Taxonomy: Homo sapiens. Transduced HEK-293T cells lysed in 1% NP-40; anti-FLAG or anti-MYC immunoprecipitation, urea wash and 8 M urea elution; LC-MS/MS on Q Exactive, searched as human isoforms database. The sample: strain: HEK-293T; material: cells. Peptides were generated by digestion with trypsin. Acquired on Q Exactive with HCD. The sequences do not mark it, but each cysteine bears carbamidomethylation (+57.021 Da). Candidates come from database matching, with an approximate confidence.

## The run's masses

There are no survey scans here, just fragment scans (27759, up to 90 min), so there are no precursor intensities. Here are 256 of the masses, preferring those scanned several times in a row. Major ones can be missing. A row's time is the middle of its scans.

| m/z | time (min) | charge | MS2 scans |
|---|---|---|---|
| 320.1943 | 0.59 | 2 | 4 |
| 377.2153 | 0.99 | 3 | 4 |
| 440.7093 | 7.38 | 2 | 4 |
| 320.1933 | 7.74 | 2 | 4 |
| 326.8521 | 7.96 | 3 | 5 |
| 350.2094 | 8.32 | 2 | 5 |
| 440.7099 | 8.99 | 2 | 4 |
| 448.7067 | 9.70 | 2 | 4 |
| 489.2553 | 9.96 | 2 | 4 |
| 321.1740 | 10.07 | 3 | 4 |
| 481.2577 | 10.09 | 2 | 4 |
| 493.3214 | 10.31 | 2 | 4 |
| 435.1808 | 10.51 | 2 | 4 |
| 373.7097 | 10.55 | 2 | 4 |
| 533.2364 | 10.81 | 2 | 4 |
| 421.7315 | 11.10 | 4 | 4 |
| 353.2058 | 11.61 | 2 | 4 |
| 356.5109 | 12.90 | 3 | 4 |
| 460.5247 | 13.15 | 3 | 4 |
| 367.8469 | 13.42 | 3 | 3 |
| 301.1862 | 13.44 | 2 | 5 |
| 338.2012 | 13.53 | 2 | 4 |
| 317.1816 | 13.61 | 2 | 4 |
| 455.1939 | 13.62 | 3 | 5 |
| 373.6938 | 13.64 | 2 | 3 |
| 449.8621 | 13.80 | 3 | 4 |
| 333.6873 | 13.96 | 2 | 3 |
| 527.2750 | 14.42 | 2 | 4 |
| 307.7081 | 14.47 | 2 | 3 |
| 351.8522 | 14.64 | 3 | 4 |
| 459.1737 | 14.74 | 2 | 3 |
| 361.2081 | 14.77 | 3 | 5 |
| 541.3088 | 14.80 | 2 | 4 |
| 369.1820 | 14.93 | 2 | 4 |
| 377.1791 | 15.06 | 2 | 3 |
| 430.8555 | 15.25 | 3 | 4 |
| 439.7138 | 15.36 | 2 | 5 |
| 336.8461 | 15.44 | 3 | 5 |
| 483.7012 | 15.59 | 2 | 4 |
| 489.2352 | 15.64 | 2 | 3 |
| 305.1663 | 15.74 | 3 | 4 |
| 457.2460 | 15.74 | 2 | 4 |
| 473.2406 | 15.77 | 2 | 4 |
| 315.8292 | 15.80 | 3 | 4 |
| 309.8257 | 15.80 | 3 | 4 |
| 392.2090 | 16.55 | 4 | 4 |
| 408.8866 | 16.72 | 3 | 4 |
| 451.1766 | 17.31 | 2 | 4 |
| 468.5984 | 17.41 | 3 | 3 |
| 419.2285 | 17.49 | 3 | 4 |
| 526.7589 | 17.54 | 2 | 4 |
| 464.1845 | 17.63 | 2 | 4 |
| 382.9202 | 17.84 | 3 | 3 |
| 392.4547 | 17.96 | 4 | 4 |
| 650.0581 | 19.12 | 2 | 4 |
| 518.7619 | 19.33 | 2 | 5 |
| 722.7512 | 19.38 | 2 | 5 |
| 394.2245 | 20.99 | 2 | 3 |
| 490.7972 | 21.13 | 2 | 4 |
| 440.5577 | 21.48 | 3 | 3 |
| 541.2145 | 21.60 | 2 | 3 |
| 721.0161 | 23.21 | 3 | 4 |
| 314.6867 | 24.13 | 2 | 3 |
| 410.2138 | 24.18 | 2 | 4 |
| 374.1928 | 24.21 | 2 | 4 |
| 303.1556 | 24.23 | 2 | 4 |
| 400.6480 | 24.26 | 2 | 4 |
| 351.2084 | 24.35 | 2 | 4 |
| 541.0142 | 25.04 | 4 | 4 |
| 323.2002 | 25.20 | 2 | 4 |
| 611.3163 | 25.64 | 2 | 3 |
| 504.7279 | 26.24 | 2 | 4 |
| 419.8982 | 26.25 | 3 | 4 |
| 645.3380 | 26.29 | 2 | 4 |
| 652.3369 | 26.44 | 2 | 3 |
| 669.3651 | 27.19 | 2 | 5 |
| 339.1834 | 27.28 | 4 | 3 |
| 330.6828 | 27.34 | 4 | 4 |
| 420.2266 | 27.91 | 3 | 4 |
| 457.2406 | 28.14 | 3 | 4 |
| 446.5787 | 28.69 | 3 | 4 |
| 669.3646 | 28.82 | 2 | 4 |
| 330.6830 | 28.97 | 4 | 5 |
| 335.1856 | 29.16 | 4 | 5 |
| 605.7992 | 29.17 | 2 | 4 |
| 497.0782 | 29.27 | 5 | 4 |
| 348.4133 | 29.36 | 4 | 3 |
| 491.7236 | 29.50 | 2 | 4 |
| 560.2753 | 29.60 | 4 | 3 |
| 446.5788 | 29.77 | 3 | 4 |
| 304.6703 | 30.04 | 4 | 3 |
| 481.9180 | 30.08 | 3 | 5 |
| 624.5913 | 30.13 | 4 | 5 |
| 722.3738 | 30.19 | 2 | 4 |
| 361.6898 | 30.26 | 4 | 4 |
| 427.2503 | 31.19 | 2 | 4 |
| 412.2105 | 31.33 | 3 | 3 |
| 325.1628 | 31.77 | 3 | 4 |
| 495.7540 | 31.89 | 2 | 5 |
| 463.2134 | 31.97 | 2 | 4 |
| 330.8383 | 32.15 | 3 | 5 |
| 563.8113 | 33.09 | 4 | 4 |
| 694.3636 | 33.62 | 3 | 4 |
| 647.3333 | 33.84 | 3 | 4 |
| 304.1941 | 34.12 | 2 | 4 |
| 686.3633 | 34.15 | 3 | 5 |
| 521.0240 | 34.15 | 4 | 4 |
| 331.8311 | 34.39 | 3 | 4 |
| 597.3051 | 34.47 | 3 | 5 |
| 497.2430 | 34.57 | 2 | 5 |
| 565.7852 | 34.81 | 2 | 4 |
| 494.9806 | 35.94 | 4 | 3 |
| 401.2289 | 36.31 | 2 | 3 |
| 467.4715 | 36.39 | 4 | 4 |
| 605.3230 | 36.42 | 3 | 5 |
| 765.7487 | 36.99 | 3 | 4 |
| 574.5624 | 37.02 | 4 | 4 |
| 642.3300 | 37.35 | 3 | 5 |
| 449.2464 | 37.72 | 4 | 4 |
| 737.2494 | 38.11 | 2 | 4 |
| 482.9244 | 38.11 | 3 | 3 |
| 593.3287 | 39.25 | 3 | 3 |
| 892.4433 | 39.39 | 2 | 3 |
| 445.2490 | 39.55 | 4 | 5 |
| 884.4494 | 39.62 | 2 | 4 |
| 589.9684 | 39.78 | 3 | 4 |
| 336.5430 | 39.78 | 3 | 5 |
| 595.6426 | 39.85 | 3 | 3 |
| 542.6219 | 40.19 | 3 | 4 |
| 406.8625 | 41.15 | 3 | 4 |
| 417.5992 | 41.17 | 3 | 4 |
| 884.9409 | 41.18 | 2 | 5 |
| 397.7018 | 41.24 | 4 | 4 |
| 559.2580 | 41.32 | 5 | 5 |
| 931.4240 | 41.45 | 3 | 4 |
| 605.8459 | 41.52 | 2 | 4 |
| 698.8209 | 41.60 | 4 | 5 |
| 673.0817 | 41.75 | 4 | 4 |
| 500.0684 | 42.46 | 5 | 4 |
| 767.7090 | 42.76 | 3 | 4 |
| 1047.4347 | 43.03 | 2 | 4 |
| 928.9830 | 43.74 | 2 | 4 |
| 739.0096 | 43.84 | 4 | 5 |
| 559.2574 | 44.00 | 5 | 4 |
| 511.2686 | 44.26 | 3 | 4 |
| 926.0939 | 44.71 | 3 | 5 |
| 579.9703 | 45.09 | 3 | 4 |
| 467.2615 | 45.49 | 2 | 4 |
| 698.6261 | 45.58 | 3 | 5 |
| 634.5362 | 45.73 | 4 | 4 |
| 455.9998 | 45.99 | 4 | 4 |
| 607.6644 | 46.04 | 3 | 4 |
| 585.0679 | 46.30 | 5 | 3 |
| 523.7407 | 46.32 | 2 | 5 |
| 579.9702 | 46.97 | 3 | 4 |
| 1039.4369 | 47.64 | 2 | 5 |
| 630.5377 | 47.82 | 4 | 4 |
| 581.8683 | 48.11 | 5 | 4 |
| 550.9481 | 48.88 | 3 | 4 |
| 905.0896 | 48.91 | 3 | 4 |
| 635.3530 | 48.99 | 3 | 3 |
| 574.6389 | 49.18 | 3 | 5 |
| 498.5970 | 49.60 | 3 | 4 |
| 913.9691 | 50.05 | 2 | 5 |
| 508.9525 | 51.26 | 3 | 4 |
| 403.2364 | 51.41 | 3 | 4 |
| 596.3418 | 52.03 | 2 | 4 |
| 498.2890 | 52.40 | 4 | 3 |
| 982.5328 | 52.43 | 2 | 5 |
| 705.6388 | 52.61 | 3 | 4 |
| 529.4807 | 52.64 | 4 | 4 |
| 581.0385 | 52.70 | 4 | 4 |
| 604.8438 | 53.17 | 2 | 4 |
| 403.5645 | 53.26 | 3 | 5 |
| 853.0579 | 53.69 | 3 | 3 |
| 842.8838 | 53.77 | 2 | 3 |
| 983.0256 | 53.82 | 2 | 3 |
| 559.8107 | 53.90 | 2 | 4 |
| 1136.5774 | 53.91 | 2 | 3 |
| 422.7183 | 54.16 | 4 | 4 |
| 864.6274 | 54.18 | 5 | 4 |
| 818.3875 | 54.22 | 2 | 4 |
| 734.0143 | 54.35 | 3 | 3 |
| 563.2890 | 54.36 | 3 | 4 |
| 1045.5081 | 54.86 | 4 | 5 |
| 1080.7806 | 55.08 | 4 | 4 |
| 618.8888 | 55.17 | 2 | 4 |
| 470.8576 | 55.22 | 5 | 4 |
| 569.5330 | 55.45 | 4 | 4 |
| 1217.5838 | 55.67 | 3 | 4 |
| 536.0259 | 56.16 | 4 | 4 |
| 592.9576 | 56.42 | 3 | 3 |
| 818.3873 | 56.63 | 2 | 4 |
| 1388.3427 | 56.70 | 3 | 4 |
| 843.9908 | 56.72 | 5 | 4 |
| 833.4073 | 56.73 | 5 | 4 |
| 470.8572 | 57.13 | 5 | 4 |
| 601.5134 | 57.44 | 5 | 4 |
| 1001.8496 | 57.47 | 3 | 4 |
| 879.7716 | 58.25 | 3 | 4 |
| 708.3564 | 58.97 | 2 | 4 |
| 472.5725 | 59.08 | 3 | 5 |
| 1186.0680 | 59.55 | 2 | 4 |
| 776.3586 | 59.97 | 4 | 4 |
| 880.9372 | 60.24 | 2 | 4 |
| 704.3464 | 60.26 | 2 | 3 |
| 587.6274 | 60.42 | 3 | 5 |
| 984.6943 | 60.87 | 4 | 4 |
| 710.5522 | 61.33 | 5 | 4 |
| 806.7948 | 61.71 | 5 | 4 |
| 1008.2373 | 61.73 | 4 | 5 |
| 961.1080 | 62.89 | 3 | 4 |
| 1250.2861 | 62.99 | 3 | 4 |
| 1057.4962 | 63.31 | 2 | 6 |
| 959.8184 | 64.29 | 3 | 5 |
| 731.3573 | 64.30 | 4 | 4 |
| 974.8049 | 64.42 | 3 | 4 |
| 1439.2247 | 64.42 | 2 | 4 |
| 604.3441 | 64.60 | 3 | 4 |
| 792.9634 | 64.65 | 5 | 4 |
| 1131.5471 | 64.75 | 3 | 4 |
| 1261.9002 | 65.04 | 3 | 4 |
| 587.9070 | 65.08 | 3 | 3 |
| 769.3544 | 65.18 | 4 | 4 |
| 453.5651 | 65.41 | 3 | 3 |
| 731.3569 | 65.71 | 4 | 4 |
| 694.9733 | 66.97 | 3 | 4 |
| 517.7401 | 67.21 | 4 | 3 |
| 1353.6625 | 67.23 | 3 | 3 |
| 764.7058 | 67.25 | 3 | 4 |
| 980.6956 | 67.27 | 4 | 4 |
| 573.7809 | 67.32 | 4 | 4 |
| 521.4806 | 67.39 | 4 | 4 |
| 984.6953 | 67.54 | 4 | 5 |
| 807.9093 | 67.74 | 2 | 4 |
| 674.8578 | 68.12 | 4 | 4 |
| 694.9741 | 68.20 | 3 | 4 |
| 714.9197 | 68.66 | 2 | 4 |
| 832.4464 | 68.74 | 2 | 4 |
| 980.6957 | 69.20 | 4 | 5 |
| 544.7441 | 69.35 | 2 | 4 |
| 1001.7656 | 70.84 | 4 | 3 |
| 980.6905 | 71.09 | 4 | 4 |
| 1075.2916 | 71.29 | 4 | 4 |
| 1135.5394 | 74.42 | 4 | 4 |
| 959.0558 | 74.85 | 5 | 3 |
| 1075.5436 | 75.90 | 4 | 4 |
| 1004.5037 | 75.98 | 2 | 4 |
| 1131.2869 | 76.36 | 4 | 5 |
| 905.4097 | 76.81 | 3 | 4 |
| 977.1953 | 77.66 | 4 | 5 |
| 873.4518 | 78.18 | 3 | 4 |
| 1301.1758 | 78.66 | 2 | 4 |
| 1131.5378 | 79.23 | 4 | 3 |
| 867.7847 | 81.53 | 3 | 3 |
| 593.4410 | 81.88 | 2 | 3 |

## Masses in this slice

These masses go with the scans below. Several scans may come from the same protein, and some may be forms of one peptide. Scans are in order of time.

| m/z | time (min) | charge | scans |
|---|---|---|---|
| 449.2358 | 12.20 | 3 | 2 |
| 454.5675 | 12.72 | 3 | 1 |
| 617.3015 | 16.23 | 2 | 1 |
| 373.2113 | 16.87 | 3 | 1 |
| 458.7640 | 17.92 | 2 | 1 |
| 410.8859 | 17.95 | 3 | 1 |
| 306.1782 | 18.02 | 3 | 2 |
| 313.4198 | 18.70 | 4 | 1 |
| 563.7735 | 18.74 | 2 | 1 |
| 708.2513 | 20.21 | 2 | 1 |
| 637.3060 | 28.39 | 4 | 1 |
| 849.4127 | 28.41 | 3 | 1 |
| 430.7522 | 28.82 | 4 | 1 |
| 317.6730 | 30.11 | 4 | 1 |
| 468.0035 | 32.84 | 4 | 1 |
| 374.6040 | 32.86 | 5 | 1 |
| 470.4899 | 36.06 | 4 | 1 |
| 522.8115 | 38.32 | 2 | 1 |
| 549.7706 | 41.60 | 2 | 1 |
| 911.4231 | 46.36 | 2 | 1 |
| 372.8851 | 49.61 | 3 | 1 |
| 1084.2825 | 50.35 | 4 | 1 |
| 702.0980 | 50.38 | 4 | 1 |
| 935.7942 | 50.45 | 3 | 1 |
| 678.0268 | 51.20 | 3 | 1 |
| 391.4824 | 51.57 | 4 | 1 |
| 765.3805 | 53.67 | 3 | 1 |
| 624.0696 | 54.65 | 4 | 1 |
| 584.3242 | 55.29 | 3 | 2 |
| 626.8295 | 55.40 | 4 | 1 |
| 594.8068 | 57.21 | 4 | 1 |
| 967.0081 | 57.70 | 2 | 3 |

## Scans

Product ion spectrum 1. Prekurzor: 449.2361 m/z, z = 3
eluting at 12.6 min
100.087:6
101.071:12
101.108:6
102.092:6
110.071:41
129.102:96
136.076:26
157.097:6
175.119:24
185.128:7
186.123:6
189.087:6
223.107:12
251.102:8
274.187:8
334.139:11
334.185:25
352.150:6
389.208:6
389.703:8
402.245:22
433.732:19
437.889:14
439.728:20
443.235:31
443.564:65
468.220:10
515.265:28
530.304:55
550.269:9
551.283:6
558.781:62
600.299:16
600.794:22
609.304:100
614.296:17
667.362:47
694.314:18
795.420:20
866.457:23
Ion assignments: 101.071 = imm Q, 101.108 = a1, 110.071 = imm H, 136.076 = imm Y, 175.119 = y1, 189.087 = internal TS, 223.107 = internal SY-CO, 251.102 = internal SY, 274.187 = y2, 334.139 = internal TSY-H2O, 334.185 = y5 2+, 352.150 = internal TSY, 389.703 = y6-NH3 2+, 402.245 = y3, 433.732 = y7 2+, 443.235 = parent-H2O 3+, 443.564 = parent-NH3 3+, 515.265 = y8 2+, 530.304 = y4, 550.269 = y9-NH3 2+, 551.283 = b5, 558.781 = y9 2+, 600.299 = y10-H2O 2+, 600.794 = y10-NH3 2+, 609.304 = y10 2+, 667.362 = y5, 795.420 = y6, 866.457 = y7
Peptide call: KTSYAQHQQVR
Assignment confidence: 99%

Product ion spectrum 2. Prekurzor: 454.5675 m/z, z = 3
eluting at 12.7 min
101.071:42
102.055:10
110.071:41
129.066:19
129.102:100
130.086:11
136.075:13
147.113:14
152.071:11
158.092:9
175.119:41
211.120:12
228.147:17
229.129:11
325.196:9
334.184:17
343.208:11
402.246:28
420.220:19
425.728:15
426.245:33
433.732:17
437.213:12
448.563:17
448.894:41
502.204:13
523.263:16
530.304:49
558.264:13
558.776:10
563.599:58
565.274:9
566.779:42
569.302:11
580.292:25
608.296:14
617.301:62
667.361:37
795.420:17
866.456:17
Ion assignments: no assignments
Peptide call: not identified

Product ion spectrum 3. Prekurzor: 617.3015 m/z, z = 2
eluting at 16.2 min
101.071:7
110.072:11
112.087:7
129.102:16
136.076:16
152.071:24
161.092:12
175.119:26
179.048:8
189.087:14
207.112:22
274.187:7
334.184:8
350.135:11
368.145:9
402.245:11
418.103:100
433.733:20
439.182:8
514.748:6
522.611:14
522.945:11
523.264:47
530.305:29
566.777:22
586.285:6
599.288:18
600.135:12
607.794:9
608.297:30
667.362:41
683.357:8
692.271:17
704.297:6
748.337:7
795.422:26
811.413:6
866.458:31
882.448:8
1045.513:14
Ion assignments: no assignments
Peptide call: unassigned

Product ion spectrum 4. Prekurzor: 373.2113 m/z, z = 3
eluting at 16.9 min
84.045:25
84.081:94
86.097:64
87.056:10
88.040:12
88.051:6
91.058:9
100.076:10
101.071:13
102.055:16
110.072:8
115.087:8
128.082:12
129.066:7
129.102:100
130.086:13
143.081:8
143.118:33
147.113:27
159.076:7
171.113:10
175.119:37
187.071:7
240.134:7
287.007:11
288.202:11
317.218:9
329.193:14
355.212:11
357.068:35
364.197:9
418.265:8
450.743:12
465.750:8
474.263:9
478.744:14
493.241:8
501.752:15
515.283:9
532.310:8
Ion assignments: 84.081 = imm K-NH3, 86.097 = imm L/I, 87.056 = imm N, 88.040 = imm D, 129.102 = y1-H2O, 130.086 = y1-NH3, 143.118 = a2, 147.113 = y1, 171.113 = b2, 317.218 = y3, 418.265 = y4, 465.750 = y9-NH3 2+, 474.263 = y9 2+, 515.283 = y5-NH3, 532.310 = y5
Peptide call: AVKDATNTGIK
Assignment confidence: 99%

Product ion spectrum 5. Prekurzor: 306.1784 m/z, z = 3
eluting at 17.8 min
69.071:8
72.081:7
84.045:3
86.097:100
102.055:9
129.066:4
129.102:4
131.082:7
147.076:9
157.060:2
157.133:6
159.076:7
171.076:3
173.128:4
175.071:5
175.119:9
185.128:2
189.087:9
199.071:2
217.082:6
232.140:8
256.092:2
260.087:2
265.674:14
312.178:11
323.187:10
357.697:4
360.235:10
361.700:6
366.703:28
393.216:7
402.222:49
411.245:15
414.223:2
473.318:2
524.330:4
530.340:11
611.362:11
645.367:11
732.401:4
Ion assignments: 86.097 = imm L/I, 131.082 = internal AS-CO, 157.133 = a2, 159.076 = internal AS, 175.119 = y1, 185.128 = b2, 232.140 = y2, 260.087 = internal SDG, 265.674 = y5 2+, 323.187 = y6 2+, 357.697 = y7-H2O 2+, 360.235 = y3, 366.703 = y7 2+, 393.216 = y8-H2O 2+, 402.222 = y8 2+, 473.318 = y4, 530.340 = y5, 645.367 = y6, 732.401 = y7
Peptide call: IASDGLKGR
Assignment confidence: 99%

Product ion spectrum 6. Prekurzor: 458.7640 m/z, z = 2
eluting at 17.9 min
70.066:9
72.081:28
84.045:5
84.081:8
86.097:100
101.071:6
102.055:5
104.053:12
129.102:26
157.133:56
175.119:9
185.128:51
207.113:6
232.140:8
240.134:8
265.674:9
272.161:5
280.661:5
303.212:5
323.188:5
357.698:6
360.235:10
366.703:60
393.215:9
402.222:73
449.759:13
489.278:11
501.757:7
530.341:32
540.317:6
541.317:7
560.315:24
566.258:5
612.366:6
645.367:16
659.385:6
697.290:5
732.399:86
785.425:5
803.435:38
Same neutral mass as scan 5, at another charge and at about the same time. Recurring here: that scan's y3, y5, y5 2+, y6, y6 2+, y7, y7 2+ and y8 2+.
Ion assignments: 84.081 = imm K-NH3, 86.097 = imm L/I, 157.133 = a2, 175.119 = y1, 185.128 = b2, 232.140 = y2, 265.674 = y5 2+, 272.161 = b3, 323.188 = y6 2+, 357.698 = y7-H2O 2+, 360.235 = y3, 366.703 = y7 2+, 393.215 = y8-H2O 2+, 402.222 = y8 2+, 449.759 = parent-H2O 2+, 530.341 = y5, 645.367 = y6, 732.399 = y7, 785.425 = y8-H2O, 803.435 = y8
Peptide call: IASDGLKGR
Assignment confidence: 99%

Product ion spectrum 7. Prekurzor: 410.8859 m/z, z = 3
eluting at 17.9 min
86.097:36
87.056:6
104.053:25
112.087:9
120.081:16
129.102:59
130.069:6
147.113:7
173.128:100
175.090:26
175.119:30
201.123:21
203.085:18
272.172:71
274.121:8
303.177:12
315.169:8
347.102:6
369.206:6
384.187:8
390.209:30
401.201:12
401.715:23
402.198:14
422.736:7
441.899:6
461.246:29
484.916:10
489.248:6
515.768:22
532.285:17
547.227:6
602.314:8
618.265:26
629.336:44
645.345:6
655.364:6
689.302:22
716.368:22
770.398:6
Ion assignments: 86.097 = imm L/I, 112.087 = imm R-NH3, 173.128 = a2, 175.119 = y1, 201.123 = b2, 303.177 = y3, 315.169 = y7 2+, 384.187 = internal PAASG, 390.209 = y4, 402.198 = internal GEKS, 422.736 = y9 2+, 461.246 = y5, 515.768 = y11 2+, 532.285 = y6, 602.314 = b6, 629.336 = y7, 716.368 = y8, 770.398 = b8
Peptide call: SLGEKSPAASGAR
Assignment confidence: 99%

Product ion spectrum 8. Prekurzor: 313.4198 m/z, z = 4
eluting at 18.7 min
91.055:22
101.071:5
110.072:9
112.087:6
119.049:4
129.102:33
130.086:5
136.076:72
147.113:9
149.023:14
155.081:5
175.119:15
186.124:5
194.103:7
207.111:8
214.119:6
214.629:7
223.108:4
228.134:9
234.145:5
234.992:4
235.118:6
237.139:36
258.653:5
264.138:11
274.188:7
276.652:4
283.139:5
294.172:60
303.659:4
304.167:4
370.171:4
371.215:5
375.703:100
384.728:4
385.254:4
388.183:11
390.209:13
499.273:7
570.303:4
Ion assignments: 101.071 = imm Q, 112.087 = imm R-NH3, 130.086 = y3 3+, 136.076 = imm Y, 175.119 = y1, 186.124 = b2, 258.653 = y4 2+, 283.139 = b3-H2O, 294.172 = y5 2+, 370.171 = b4-H2O, 371.215 = y3-NH3, 375.703 = y6 2+, 388.183 = b4, 499.273 = y4-NH3
Peptide call: GKDSLYAQGRR
Assignment confidence: 99%

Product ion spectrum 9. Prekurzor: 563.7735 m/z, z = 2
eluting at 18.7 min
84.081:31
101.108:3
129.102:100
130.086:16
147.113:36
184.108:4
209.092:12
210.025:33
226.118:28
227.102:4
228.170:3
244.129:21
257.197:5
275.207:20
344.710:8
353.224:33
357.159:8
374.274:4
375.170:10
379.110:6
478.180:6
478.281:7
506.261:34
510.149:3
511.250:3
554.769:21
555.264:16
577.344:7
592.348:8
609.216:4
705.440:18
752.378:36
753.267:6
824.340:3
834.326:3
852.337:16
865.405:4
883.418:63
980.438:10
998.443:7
Ion assignments: 84.081 = imm K-NH3, 101.108 = imm K, 129.102 = y1-H2O, 130.086 = y1-NH3, 147.113 = y1, 226.118 = b2-H2O, 227.102 = b2-NH3, 228.170 = internal VK, 244.129 = b2, 257.197 = y2-H2O, 275.207 = y2, 357.159 = b3-H2O, 374.274 = y3, 375.170 = b3, 379.110 = internal MCS, 478.180 = internal CSMV, 506.261 = y8 2+, 510.149 = internal MCSM, 554.769 = parent-H2O 2+, 555.264 = parent-NH3 2+, 592.348 = y5, 752.378 = y6, 753.267 = b6, 824.340 = a7, 834.326 = b7-H2O, 852.337 = b7, 865.405 = y7-H2O, 883.418 = y7, 980.438 = b8
Peptide call: DKMCSMVKK
Assignment confidence: 99%

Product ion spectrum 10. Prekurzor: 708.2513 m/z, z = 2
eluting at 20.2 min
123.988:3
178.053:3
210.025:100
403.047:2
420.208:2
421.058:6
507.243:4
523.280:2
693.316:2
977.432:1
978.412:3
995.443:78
Ion assignments: no assignments
Peptide call: no confident match

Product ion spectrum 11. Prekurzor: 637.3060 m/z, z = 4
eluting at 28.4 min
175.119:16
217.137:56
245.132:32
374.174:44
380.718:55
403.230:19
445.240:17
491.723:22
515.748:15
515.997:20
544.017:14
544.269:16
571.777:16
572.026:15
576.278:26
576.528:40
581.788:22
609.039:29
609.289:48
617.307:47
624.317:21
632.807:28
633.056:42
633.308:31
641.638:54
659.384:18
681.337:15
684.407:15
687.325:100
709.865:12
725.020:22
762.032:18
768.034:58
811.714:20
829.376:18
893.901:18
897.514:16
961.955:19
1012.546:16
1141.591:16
Ion assignments: 175.119 = y1, 217.137 = a2, 245.132 = b2, 374.174 = b3, 380.718 = y7 2+, 403.230 = y3, 445.240 = y8 2+, 544.017 = y22 4+, 544.269 = y22 4+ M+1, 576.278 = y23 4+, 576.528 = y23 4+ M+1, 581.788 = y11 2+, 609.039 = y24 4+, 609.289 = y24 4+ M+1, 617.307 = y12 2+, 624.317 = b5, 632.807 = parent-H2O 4+, 633.056 = parent-NH3 4+, 633.308 = parent-NH3 4+ M+1, 641.638 = y20 3+, 659.384 = y6, 681.337 = b6, 687.325 = y21 3+, 709.865 = y14 2+, 725.020 = y22 3+, 768.034 = y23 3+, 811.714 = y24 3+, 829.376 = b17 2+, 893.901 = b18 2+, 961.955 = y20 2+
Peptide call: LMELHGEGSSSGKATGDETGAKVER
Assignment confidence: 90%

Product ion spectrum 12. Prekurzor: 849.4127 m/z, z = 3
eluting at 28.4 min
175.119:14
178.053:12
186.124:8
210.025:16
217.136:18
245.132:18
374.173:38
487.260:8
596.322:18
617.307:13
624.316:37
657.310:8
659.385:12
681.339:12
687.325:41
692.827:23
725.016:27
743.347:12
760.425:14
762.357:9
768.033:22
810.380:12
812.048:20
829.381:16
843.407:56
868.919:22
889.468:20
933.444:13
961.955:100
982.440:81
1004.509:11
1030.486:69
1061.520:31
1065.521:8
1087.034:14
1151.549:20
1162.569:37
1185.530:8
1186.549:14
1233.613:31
The same neutral mass as scan 11, at another charge and at about the same time. The peaks in common include that scan's b6, b17 2+, y1, y6, y12 2+, y20 2+, y22 3+ and y23 3+.
Ion assignments: 175.119 = y1, 186.124 = internal GK, 217.136 = a2, 245.132 = b2, 374.173 = b3, 487.260 = b4, 596.322 = a5, 617.307 = y12 2+, 624.316 = b5, 657.310 = b13 2+, 659.385 = y6, 681.339 = b6, 692.827 = b14 2+, 725.016 = y22 3+, 743.347 = b15 2+, 760.425 = y7, 768.033 = y23 3+, 810.380 = b7, 829.381 = b17 2+, 843.407 = parent-H2O 3+, 868.919 = y18 2+, 889.468 = y8, 933.444 = y19 2+, 961.955 = y20 2+, 1004.509 = y9, 1030.486 = y21 2+, 1061.520 = y10, 1087.034 = y22 2+, 1151.549 = y23 2+, 1162.569 = y11, 1185.530 = b12, 1186.549 = b24 2+, 1233.613 = y12
Peptide call: LMELHGEGSSSGKATGDETGAKVER
Assignment confidence: 99%

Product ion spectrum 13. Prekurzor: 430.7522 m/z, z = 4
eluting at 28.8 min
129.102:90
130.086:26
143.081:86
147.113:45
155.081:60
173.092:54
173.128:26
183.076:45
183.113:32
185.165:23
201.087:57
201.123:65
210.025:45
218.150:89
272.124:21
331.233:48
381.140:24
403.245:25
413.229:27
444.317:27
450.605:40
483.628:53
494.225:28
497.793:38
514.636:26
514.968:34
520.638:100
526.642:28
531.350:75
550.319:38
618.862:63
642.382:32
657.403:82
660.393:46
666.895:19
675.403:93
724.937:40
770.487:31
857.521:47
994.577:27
Ion assignments: 129.102 = y1-H2O, 130.086 = y1-NH3, 143.081 = b2, 147.113 = y1, 173.092 = internal AE-CO, 173.128 = internal SL-CO, 183.076 = internal AE-H2O, 183.113 = internal SL-H2O, 201.087 = internal AE, 201.123 = internal SL, 272.124 = b3, 450.605 = y12 3+, 483.628 = y13 3+, 497.793 = y9 2+, 526.642 = y14 3+, 550.319 = y15 3+, 618.862 = y11 2+, 657.403 = y6, 666.895 = y12-NH3 2+, 675.403 = y12 2+, 724.937 = y13 2+, 770.487 = y7, 857.521 = y8, 994.577 = y9
Peptide call: AAEVLNKHSLSGRPLK
Assignment confidence: 99%

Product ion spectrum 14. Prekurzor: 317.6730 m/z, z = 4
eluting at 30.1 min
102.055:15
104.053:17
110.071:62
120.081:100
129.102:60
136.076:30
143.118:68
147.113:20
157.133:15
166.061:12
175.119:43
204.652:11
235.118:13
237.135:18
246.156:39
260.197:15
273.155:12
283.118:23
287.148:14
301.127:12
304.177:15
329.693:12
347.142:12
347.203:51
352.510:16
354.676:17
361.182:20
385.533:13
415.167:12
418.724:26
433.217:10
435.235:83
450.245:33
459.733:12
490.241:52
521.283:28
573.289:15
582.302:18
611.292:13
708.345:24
Ion assignments: 110.071 = imm H, 120.081 = imm F, 136.076 = imm Y, 175.119 = y1, 352.510 = y8 3+, 385.533 = y9 3+, 435.235 = y3, 459.733 = y7 2+, 582.302 = y4
Peptide call: LVHAQHFPYR
Assignment confidence: 99%

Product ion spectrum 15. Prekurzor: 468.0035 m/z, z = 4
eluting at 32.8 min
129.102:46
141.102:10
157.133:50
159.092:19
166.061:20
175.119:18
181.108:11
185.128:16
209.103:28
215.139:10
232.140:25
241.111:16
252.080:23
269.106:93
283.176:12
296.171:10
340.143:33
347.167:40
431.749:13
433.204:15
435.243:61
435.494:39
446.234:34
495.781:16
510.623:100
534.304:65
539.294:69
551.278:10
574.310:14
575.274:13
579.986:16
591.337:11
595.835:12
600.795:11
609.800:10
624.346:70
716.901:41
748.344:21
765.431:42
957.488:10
Ion assignments: 157.133 = internal AL-CO, 175.119 = y1, 181.108 = internal HA-CO, 185.128 = internal AL, 209.103 = internal HA, 241.111 = a2, 269.106 = b2, 283.176 = internal PGK, 296.171 = y4 2+, 340.143 = b3, 431.749 = y7 2+, 435.243 = y16 4+, 435.494 = y16 4+ M+1, 495.781 = y8 2+, 510.623 = y14 3+, 534.304 = y15 3+, 539.294 = y9 2+, 574.310 = y4-NH3, 579.986 = y16 3+, 591.337 = y4, 595.835 = y10 2+, 624.346 = y11 2+, 716.901 = y13 2+, 765.431 = y14 2+
Peptide call: MHAPGKGLSQSALPYRR
Assignment confidence: 99%

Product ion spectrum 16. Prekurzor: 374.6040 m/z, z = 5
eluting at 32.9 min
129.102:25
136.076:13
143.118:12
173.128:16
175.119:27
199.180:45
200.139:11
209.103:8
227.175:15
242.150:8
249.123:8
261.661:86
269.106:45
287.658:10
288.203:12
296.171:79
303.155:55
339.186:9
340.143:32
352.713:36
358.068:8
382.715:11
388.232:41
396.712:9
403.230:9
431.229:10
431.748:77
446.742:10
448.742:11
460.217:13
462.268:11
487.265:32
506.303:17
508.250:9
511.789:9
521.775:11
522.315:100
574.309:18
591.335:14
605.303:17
The same neutral mass as scan 15, at another charge and at about the same time. Shared peaks include that scan's b2, b3, y1, y4, y4 2+ and y7 2+.
Ion assignments: 136.076 = imm Y, 175.119 = y1, 209.103 = internal HA, 269.106 = b2, 287.658 = y4-NH3 2+, 296.171 = y4 2+, 340.143 = b3, 352.713 = y5 2+, 388.232 = y6 2+, 396.712 = b8 2+, 431.748 = y7 2+, 487.265 = y8-NH3 2+, 574.309 = y4-NH3, 591.335 = y4
Peptide call: MHAPGKGLSQSALPYRR
Assignment confidence: 99%

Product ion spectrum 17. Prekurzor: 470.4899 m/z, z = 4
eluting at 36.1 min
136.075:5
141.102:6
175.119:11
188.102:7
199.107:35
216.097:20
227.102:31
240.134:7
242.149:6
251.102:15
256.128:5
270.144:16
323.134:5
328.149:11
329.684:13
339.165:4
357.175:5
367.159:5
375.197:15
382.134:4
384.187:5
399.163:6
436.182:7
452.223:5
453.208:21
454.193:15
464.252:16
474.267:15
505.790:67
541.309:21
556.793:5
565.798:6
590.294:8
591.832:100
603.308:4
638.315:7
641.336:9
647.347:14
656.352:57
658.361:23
Ion assignments: 175.119 = y1, 188.102 = y3 2+, 199.107 = b2-NH3, 256.128 = b3-NH3, 375.197 = y3, 474.267 = y4, 590.294 = b11 2+, 603.308 = y5
Peptide call: SKGCGVVKFESPEVAER
Assignment confidence: 90%

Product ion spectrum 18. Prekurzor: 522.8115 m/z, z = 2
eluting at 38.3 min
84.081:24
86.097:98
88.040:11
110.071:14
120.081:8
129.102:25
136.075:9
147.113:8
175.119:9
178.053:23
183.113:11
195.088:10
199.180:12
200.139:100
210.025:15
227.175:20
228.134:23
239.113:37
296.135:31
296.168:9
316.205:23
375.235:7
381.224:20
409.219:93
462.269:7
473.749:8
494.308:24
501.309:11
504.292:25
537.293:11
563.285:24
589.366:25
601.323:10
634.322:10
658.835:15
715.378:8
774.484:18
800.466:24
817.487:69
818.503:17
Ion assignments: 86.097 = imm L/I, 175.119 = y1, 200.139 = a2, 228.134 = b2, 375.235 = y3, 589.366 = y5, 800.466 = y7-NH3, 817.487 = y7
Peptide call: NIGK(+43.01)TLVTR
Assignment confidence: 90%

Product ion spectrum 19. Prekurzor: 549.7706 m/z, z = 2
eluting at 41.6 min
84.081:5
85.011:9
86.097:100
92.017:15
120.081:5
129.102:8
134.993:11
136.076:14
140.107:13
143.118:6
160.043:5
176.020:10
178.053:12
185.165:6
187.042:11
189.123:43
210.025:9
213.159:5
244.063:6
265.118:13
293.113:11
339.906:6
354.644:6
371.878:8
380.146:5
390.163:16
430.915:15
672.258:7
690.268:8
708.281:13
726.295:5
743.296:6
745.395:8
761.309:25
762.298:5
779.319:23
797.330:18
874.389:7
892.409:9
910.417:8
Ion assignments: 86.097 = imm L/I, 136.076 = imm Y, 185.165 = internal LV-CO, 189.123 = y2, 213.159 = internal LV, 265.118 = a2, 293.113 = b2, 380.146 = b3, 708.281 = b7-H2O, 726.295 = b7, 779.319 = b8-H2O, 797.330 = b8, 892.409 = b9-H2O, 910.417 = b9
Peptide call: YESSTASALVA
Assignment confidence: 99%

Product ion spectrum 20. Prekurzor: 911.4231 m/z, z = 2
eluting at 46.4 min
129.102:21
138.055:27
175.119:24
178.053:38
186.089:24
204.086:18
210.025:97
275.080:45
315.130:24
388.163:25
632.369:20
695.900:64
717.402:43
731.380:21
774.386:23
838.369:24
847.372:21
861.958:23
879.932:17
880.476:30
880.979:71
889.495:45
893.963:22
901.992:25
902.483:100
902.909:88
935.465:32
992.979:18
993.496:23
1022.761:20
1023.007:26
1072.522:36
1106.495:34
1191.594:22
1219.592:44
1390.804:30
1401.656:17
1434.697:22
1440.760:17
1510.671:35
Ion assignments: 129.102 = y1-H2O, 275.080 = b2, 388.163 = b3, 632.369 = y5, 774.386 = y13 2+, 838.369 = b14 2+, 902.909 = parent-NH3 2+, 935.465 = y8, 1072.522 = y9, 1219.592 = y10, 1434.697 = y12
Peptide call: NCLTNFHGMDLTRDK
Assignment confidence: 99%

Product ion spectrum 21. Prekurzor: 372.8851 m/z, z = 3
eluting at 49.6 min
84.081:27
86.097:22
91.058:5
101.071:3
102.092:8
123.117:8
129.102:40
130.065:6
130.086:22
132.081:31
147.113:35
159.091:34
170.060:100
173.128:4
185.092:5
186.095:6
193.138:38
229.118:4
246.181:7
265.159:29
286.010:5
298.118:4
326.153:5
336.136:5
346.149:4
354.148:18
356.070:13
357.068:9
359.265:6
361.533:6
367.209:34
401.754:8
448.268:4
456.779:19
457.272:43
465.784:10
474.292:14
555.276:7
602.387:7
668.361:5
Ion assignments: 84.081 = imm K-NH3, 86.097 = imm L/I, 101.071 = imm Q, 129.102 = y1-H2O, 130.086 = y1-NH3, 147.113 = y1, 159.091 = imm W, 229.118 = internal DL, 246.181 = y2, 298.118 = b2-NH3, 359.265 = y3, 367.209 = parent-NH3 3+, 401.754 = y7 2+, 456.779 = y8-H2O 2+, 465.784 = y8 2+, 474.292 = y4, 602.387 = y5
Peptide call: WQSLKDLVK
Assignment confidence: 99%

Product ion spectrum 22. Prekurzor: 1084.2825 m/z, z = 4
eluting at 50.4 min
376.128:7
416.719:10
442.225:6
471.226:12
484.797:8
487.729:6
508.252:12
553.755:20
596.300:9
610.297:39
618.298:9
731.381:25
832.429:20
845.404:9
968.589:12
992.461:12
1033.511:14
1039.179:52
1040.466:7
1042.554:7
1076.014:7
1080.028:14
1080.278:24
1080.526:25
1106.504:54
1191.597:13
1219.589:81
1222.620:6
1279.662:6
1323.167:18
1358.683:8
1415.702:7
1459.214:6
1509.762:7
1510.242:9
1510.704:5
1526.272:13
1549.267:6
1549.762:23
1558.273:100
Ion assignments: no assignments
Peptide call: unknown

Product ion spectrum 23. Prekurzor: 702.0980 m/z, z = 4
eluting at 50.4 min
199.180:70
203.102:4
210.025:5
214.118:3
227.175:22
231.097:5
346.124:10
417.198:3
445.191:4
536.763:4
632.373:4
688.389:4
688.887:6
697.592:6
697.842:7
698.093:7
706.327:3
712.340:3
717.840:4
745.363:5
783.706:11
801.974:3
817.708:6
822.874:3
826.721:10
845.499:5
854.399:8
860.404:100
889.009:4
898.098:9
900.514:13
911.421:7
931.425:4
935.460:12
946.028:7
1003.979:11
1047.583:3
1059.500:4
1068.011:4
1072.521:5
Relative to scan 20, the neutral mass is about 983.53 Da heavier. Shared peaks include that scan's y5, y8 and y9.
Ion assignments: 199.180 = a2, 203.102 = internal TE-CO, 227.175 = b2, 231.097 = internal TE, 346.124 = internal TED, 445.191 = internal TEDV, 536.763 = y9 2+, 632.373 = y5, 697.592 = parent-H2O 4+, 697.842 = parent-NH3 4+, 698.093 = parent-NH3 4+ M+1, 712.340 = y18 3+, 717.840 = y12 2+, 745.363 = y19 3+, 783.706 = y20 3+, 826.721 = y21 3+, 854.399 = y14 2+, 860.404 = y22 3+, 898.098 = y23 3+, 911.421 = y15 2+, 935.460 = y8, 1003.979 = y17 2+, 1059.500 = y18-NH3 2+, 1068.011 = y18 2+, 1072.521 = y9
Peptide call: LITEDVQGKNCLTNFHGMDLTRDK
Assignment confidence: 99%

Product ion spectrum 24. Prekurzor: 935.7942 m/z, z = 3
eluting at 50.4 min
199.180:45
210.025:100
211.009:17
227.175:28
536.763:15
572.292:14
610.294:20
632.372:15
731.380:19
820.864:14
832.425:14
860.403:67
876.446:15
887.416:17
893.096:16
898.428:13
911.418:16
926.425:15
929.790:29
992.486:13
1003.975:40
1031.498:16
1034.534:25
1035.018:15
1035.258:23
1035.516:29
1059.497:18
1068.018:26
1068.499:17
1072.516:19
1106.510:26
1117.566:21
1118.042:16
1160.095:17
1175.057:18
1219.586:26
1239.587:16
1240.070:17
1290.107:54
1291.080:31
The same neutral mass as scan 23, at another charge and at about the same time. Recurring here: scan 23's b2, y5, y9, y9 2+, y15 2+, y17 2+, y18 2+ and y22 3+.
Ion assignments: 199.180 = a2, 227.175 = b2, 536.763 = y9 2+, 572.292 = b5, 610.294 = y10 2+, 632.372 = y5, 860.403 = y22 3+, 911.418 = y15 2+, 929.790 = parent-H2O 3+, 1003.975 = y17 2+, 1059.497 = y18-NH3 2+, 1068.018 = y18 2+, 1072.516 = y9, 1117.566 = y19 2+, 1175.057 = y20 2+, 1219.586 = y10, 1239.587 = y21 2+, 1290.107 = y22 2+
Peptide call: LITEDVQGKNCLTNFHGMDLTRDK
Assignment confidence: 90%

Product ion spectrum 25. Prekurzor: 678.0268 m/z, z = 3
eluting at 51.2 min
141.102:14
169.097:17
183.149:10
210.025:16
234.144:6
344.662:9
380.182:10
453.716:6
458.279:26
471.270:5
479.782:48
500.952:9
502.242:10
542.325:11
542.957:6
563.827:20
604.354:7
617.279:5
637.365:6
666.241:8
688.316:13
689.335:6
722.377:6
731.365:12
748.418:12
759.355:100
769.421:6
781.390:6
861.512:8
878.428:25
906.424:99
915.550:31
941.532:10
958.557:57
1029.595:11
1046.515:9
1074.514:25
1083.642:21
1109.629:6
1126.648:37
Ion assignments: 141.102 = internal PA-CO, 169.097 = internal PA, 234.144 = y2, 344.662 = b6 2+, 380.182 = b7 2+, 453.716 = b8 2+, 471.270 = y8-NH3 2+, 479.782 = y8 2+, 502.242 = b9 2+, 563.827 = y10 2+, 617.279 = b5, 637.365 = y11 2+, 688.316 = b6, 731.365 = a7, 748.418 = y6, 759.355 = b7, 878.428 = a8, 906.424 = b8, 941.532 = y8-NH3, 958.557 = y8, 1029.595 = y9, 1046.515 = a10, 1074.514 = b10, 1109.629 = y10-NH3, 1126.648 = y10
Peptide call: CRVNSAAFPAPIEK(+43.01)TISK
Assignment confidence: 85%
Not ruled out: other (prob. 15%)

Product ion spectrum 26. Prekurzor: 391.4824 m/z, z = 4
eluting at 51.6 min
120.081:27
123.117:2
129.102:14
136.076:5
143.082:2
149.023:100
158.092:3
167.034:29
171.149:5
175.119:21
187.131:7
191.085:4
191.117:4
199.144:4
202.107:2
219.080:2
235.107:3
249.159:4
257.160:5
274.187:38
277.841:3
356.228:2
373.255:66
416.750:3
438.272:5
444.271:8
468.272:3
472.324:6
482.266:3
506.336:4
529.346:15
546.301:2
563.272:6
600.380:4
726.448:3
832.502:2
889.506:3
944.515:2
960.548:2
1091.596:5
Ion assignments: 120.081 = imm F, 158.092 = y1-NH3, 171.149 = internal VV-CO, 175.119 = y1, 187.131 = y3 2+, 191.085 = internal SM-CO, 199.144 = internal VV, 219.080 = internal SM, 235.107 = internal FS, 249.159 = b6 3+, 257.160 = y2-NH3, 274.187 = y2, 356.228 = y3-NH3, 373.255 = y3, 416.750 = b7 2+, 472.324 = y4, 482.266 = b8 2+, 529.346 = y5, 546.301 = b10 2+, 600.380 = y6, 1091.596 = b10
Peptide call: KLKEVFSMAGVVVR
Assignment confidence: 99%

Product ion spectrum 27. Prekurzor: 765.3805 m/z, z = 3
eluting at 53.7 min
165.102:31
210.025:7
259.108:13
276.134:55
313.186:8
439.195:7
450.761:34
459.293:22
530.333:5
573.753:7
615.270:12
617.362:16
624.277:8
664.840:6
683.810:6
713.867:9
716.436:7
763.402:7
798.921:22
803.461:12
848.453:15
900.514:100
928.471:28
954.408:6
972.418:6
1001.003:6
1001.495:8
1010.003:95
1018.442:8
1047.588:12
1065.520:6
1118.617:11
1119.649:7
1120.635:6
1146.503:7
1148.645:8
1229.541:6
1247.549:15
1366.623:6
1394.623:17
Ion assignments: no assignments
Peptide call: unidentified

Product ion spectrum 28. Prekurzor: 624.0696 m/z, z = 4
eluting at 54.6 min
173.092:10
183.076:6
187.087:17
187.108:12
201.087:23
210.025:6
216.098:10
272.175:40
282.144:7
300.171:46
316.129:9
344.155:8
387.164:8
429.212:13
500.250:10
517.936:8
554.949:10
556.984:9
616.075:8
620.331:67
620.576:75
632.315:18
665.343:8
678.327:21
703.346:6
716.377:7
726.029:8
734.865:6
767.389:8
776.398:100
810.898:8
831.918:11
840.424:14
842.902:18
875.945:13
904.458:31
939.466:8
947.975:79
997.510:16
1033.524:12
Ion assignments: 173.092 = internal EA-CO, 183.076 = internal EA-H2O, 187.108 = internal VS, 201.087 = internal EA, 216.098 = internal SGA, 272.175 = a2, 300.171 = b2, 316.129 = internal WE, 344.155 = internal SGAQ, 387.164 = internal WEA, 429.212 = b3, 500.250 = b4, 517.936 = y13 3+, 632.315 = y17 3+, 665.343 = y18 3+, 767.389 = y6-H2O, 776.398 = y13 2+, 831.918 = y14-NH3 2+, 840.424 = y14 2+, 875.945 = y15 2+, 904.458 = y16 2+, 939.466 = y17-NH3 2+, 947.975 = y17 2+, 997.510 = y18 2+
Peptide call: LWEAVSGAQPVGREEVEHMIQK
Assignment confidence: 90%

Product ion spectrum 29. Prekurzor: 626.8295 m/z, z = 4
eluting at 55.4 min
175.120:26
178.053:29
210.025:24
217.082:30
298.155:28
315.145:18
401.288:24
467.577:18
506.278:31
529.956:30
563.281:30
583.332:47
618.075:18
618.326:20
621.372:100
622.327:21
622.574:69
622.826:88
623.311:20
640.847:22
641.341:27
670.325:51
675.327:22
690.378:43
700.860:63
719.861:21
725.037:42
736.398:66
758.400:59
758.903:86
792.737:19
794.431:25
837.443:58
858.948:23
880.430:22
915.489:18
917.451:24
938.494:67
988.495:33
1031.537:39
Ion assignments: 175.120 = y1, 217.082 = internal TD, 298.155 = b2-NH3, 315.145 = internal WQ, 401.288 = y3, 506.278 = y13 3+, 529.956 = y14 3+, 563.281 = b9 2+, 583.332 = y10 2+, 621.372 = y5, 622.327 = parent-H2O 4+, 622.574 = parent-NH3 4+, 622.826 = parent-NH3 4+ M+1, 640.847 = y11 2+, 670.325 = b11 2+, 675.327 = b5, 690.378 = y12 2+, 719.861 = b12 2+, 736.398 = y6, 758.903 = y13 2+, 792.737 = y20 3+, 794.431 = y14 2+, 837.443 = y7, 858.948 = y15 2+, 915.489 = y16 2+, 917.451 = b7, 938.494 = y8, 988.495 = b8, 1031.537 = y18 2+
Peptide call: KWQTMIEAHVDVKTTDGYLLR
Assignment confidence: 99%

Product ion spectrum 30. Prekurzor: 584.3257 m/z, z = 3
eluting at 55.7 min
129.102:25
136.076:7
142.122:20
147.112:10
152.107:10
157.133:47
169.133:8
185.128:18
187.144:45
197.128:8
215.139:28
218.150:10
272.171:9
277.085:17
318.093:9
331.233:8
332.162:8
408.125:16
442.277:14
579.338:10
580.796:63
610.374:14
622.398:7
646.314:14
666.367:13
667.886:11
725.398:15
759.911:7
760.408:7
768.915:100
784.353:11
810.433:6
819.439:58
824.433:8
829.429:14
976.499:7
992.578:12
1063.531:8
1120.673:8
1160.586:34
Ion assignments: 129.102 = y1-H2O, 136.076 = imm Y, 147.112 = y1, 157.133 = internal LA-CO, 185.128 = internal LA, 187.144 = a2, 197.128 = b2-H2O, 215.139 = b2, 218.150 = y2, 318.093 = internal SDD, 331.233 = y3, 610.374 = y10 2+, 667.886 = y11 2+, 725.398 = y12 2+, 759.911 = y13-H2O 2+, 760.408 = y13-NH3 2+, 768.915 = y13 2+, 810.433 = y14-H2O 2+, 819.439 = y14 2+, 992.578 = y8, 1120.673 = y9
Peptide call: LTSDDVKEQIYKLAK
Assignment confidence: 99%

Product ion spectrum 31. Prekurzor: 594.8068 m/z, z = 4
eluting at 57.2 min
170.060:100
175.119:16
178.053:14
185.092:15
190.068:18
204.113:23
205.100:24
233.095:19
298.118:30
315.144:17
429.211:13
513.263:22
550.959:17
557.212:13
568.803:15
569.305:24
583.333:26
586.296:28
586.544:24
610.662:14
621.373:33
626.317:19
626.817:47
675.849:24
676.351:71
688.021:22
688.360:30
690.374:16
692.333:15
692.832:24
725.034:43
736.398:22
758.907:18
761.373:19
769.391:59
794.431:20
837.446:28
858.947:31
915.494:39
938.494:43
Against scan 29, the neutral mass is about 128.09 Da lighter. Recurring here: scan 29's y7, y8, y10 2+, y12 2+, y13 2+, y14 2+, y15 2+ and y16 2+.
Ion assignments: 175.119 = y1, 298.118 = b2-NH3, 315.144 = b2, 583.333 = y10 2+, 610.662 = y16 3+, 621.373 = y5, 688.021 = y18 3+, 688.360 = y18 3+ M+1, 690.374 = y12 2+, 736.398 = y6, 758.907 = y13 2+, 761.373 = b13-H2O 2+, 794.431 = y14 2+, 837.446 = y7, 858.947 = y15 2+, 915.494 = y16 2+, 938.494 = y8
Peptide call: WQTMIEAHVDVKTTDGYLLR
Assignment confidence: 99%

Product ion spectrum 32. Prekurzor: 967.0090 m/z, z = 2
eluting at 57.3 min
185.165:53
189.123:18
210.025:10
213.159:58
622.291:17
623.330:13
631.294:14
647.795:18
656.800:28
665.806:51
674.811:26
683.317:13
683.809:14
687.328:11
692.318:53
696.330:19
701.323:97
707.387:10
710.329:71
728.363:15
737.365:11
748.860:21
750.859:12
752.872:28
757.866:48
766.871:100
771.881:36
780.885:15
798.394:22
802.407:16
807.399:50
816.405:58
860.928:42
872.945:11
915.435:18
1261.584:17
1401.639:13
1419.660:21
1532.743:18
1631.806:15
Ion assignments: 185.165 = a2, 189.123 = y2, 213.159 = b2, 623.330 = internal PPNWK, 707.387 = b6, 728.363 = b13-H2O 2+, 737.365 = b13 2+, 771.881 = b14-H2O 2+, 780.885 = b14 2+, 807.399 = b15-H2O 2+, 816.405 = b15 2+, 860.928 = y16 2+, 872.945 = b16 2+, 1631.806 = b15
Peptide call: VLPPNWKYESSTASALVA
Assignment confidence: 90%

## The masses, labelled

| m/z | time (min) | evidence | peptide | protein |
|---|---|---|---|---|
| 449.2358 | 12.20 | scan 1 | KTSYAQHQQVR | RPS3A |
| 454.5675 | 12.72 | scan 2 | unassigned | - |
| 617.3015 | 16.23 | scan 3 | unassigned | - |
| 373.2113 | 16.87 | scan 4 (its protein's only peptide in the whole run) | AVKDATNTGIK | METAP2 (rests on one peptide) |
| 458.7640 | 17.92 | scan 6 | IASDGLKGR | RPS3A |
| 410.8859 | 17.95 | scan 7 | SLGEKSPAASGAR | SURF6 |
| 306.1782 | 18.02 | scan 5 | IASDGLKGR | RPS3A |
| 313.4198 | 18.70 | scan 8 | GKDSLYAQGRR | RPL36AL |
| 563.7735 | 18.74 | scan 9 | DKMCSMVKK | RPS3A |
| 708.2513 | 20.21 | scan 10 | unassigned | - |
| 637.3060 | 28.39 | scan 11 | LMELHGEGSSSGKATGDETGAKVER | RPS3A |
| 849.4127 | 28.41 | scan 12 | LMELHGEGSSSGKATGDETGAKVER | RPS3A |
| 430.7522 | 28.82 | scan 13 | AAEVLNKHSLSGRPLK | HNRNPM |
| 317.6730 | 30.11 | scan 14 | LVHAQHFPYR | ZNF574 |
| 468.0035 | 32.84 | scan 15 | MHAPGKGLSQSALPYRR | RPS13 |
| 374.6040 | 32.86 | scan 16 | MHAPGKGLSQSALPYRR | RPS13 |
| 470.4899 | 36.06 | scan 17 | SKGCGVVKFESPEVAER | HNRNPM |
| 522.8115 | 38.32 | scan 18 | NIGK(+43.01)TLVTR | RPS3A |
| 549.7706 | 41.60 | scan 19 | YESSTASALVA | RPS13 |
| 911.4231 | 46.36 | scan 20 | NCLTNFHGMDLTRDK | RPS3A |
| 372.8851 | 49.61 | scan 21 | WQSLKDLVK | HNRNPM |
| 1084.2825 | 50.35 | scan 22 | unassigned | - |
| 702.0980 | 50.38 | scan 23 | LITEDVQGKNCLTNFHGMDLTRDK | RPS3A |
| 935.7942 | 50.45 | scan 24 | LITEDVQGKNCLTNFHGMDLTRDK | RPS3A |
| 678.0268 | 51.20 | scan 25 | CRVNSAAFPAPIEK(+43.01)TISK | - |
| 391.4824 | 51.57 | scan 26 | KLKEVFSMAGVVVR | HNRNPM |
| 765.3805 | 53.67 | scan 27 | unassigned | - |
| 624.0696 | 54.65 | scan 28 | LWEAVSGAQPVGREEVEHMIQK | ZNF346 |
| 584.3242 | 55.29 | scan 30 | LTSDDVKEQIYKLAK | RPS13 |
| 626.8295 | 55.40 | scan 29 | KWQTMIEAHVDVKTTDGYLLR | RPS3A |
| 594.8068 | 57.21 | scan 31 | WQTMIEAHVDVKTTDGYLLR | RPS3A |
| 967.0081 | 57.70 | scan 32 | VLPPNWKYESSTASALVA | RPS13 |

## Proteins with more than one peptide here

- Scans 1, 5, 6, 9, 11, 12, 18, 20, 23, 24, 29 and 31: 9 peptides of Small ribosomal subunit protein eS1 (RPS3A, P61247). These scans cover residues 43-51, 57-65, 86-136, 152-162 and 228-252 of its 264 residues.
- Scans 13, 17, 21 and 26: 4 peptides of Heterogeneous nuclear ribonucleoprotein M (HNRNPM, P52272). These scans cover residues 84-92, 128-143, 219-232 and 691-707 of its 730 residues.
- Scans 15, 16, 19, 30 and 32: 4 peptides of Small ribosomal subunit protein uS15 (RPS13, P62277). These scans cover residues 4-20, 28-42 and 134-151 of its 151 residues.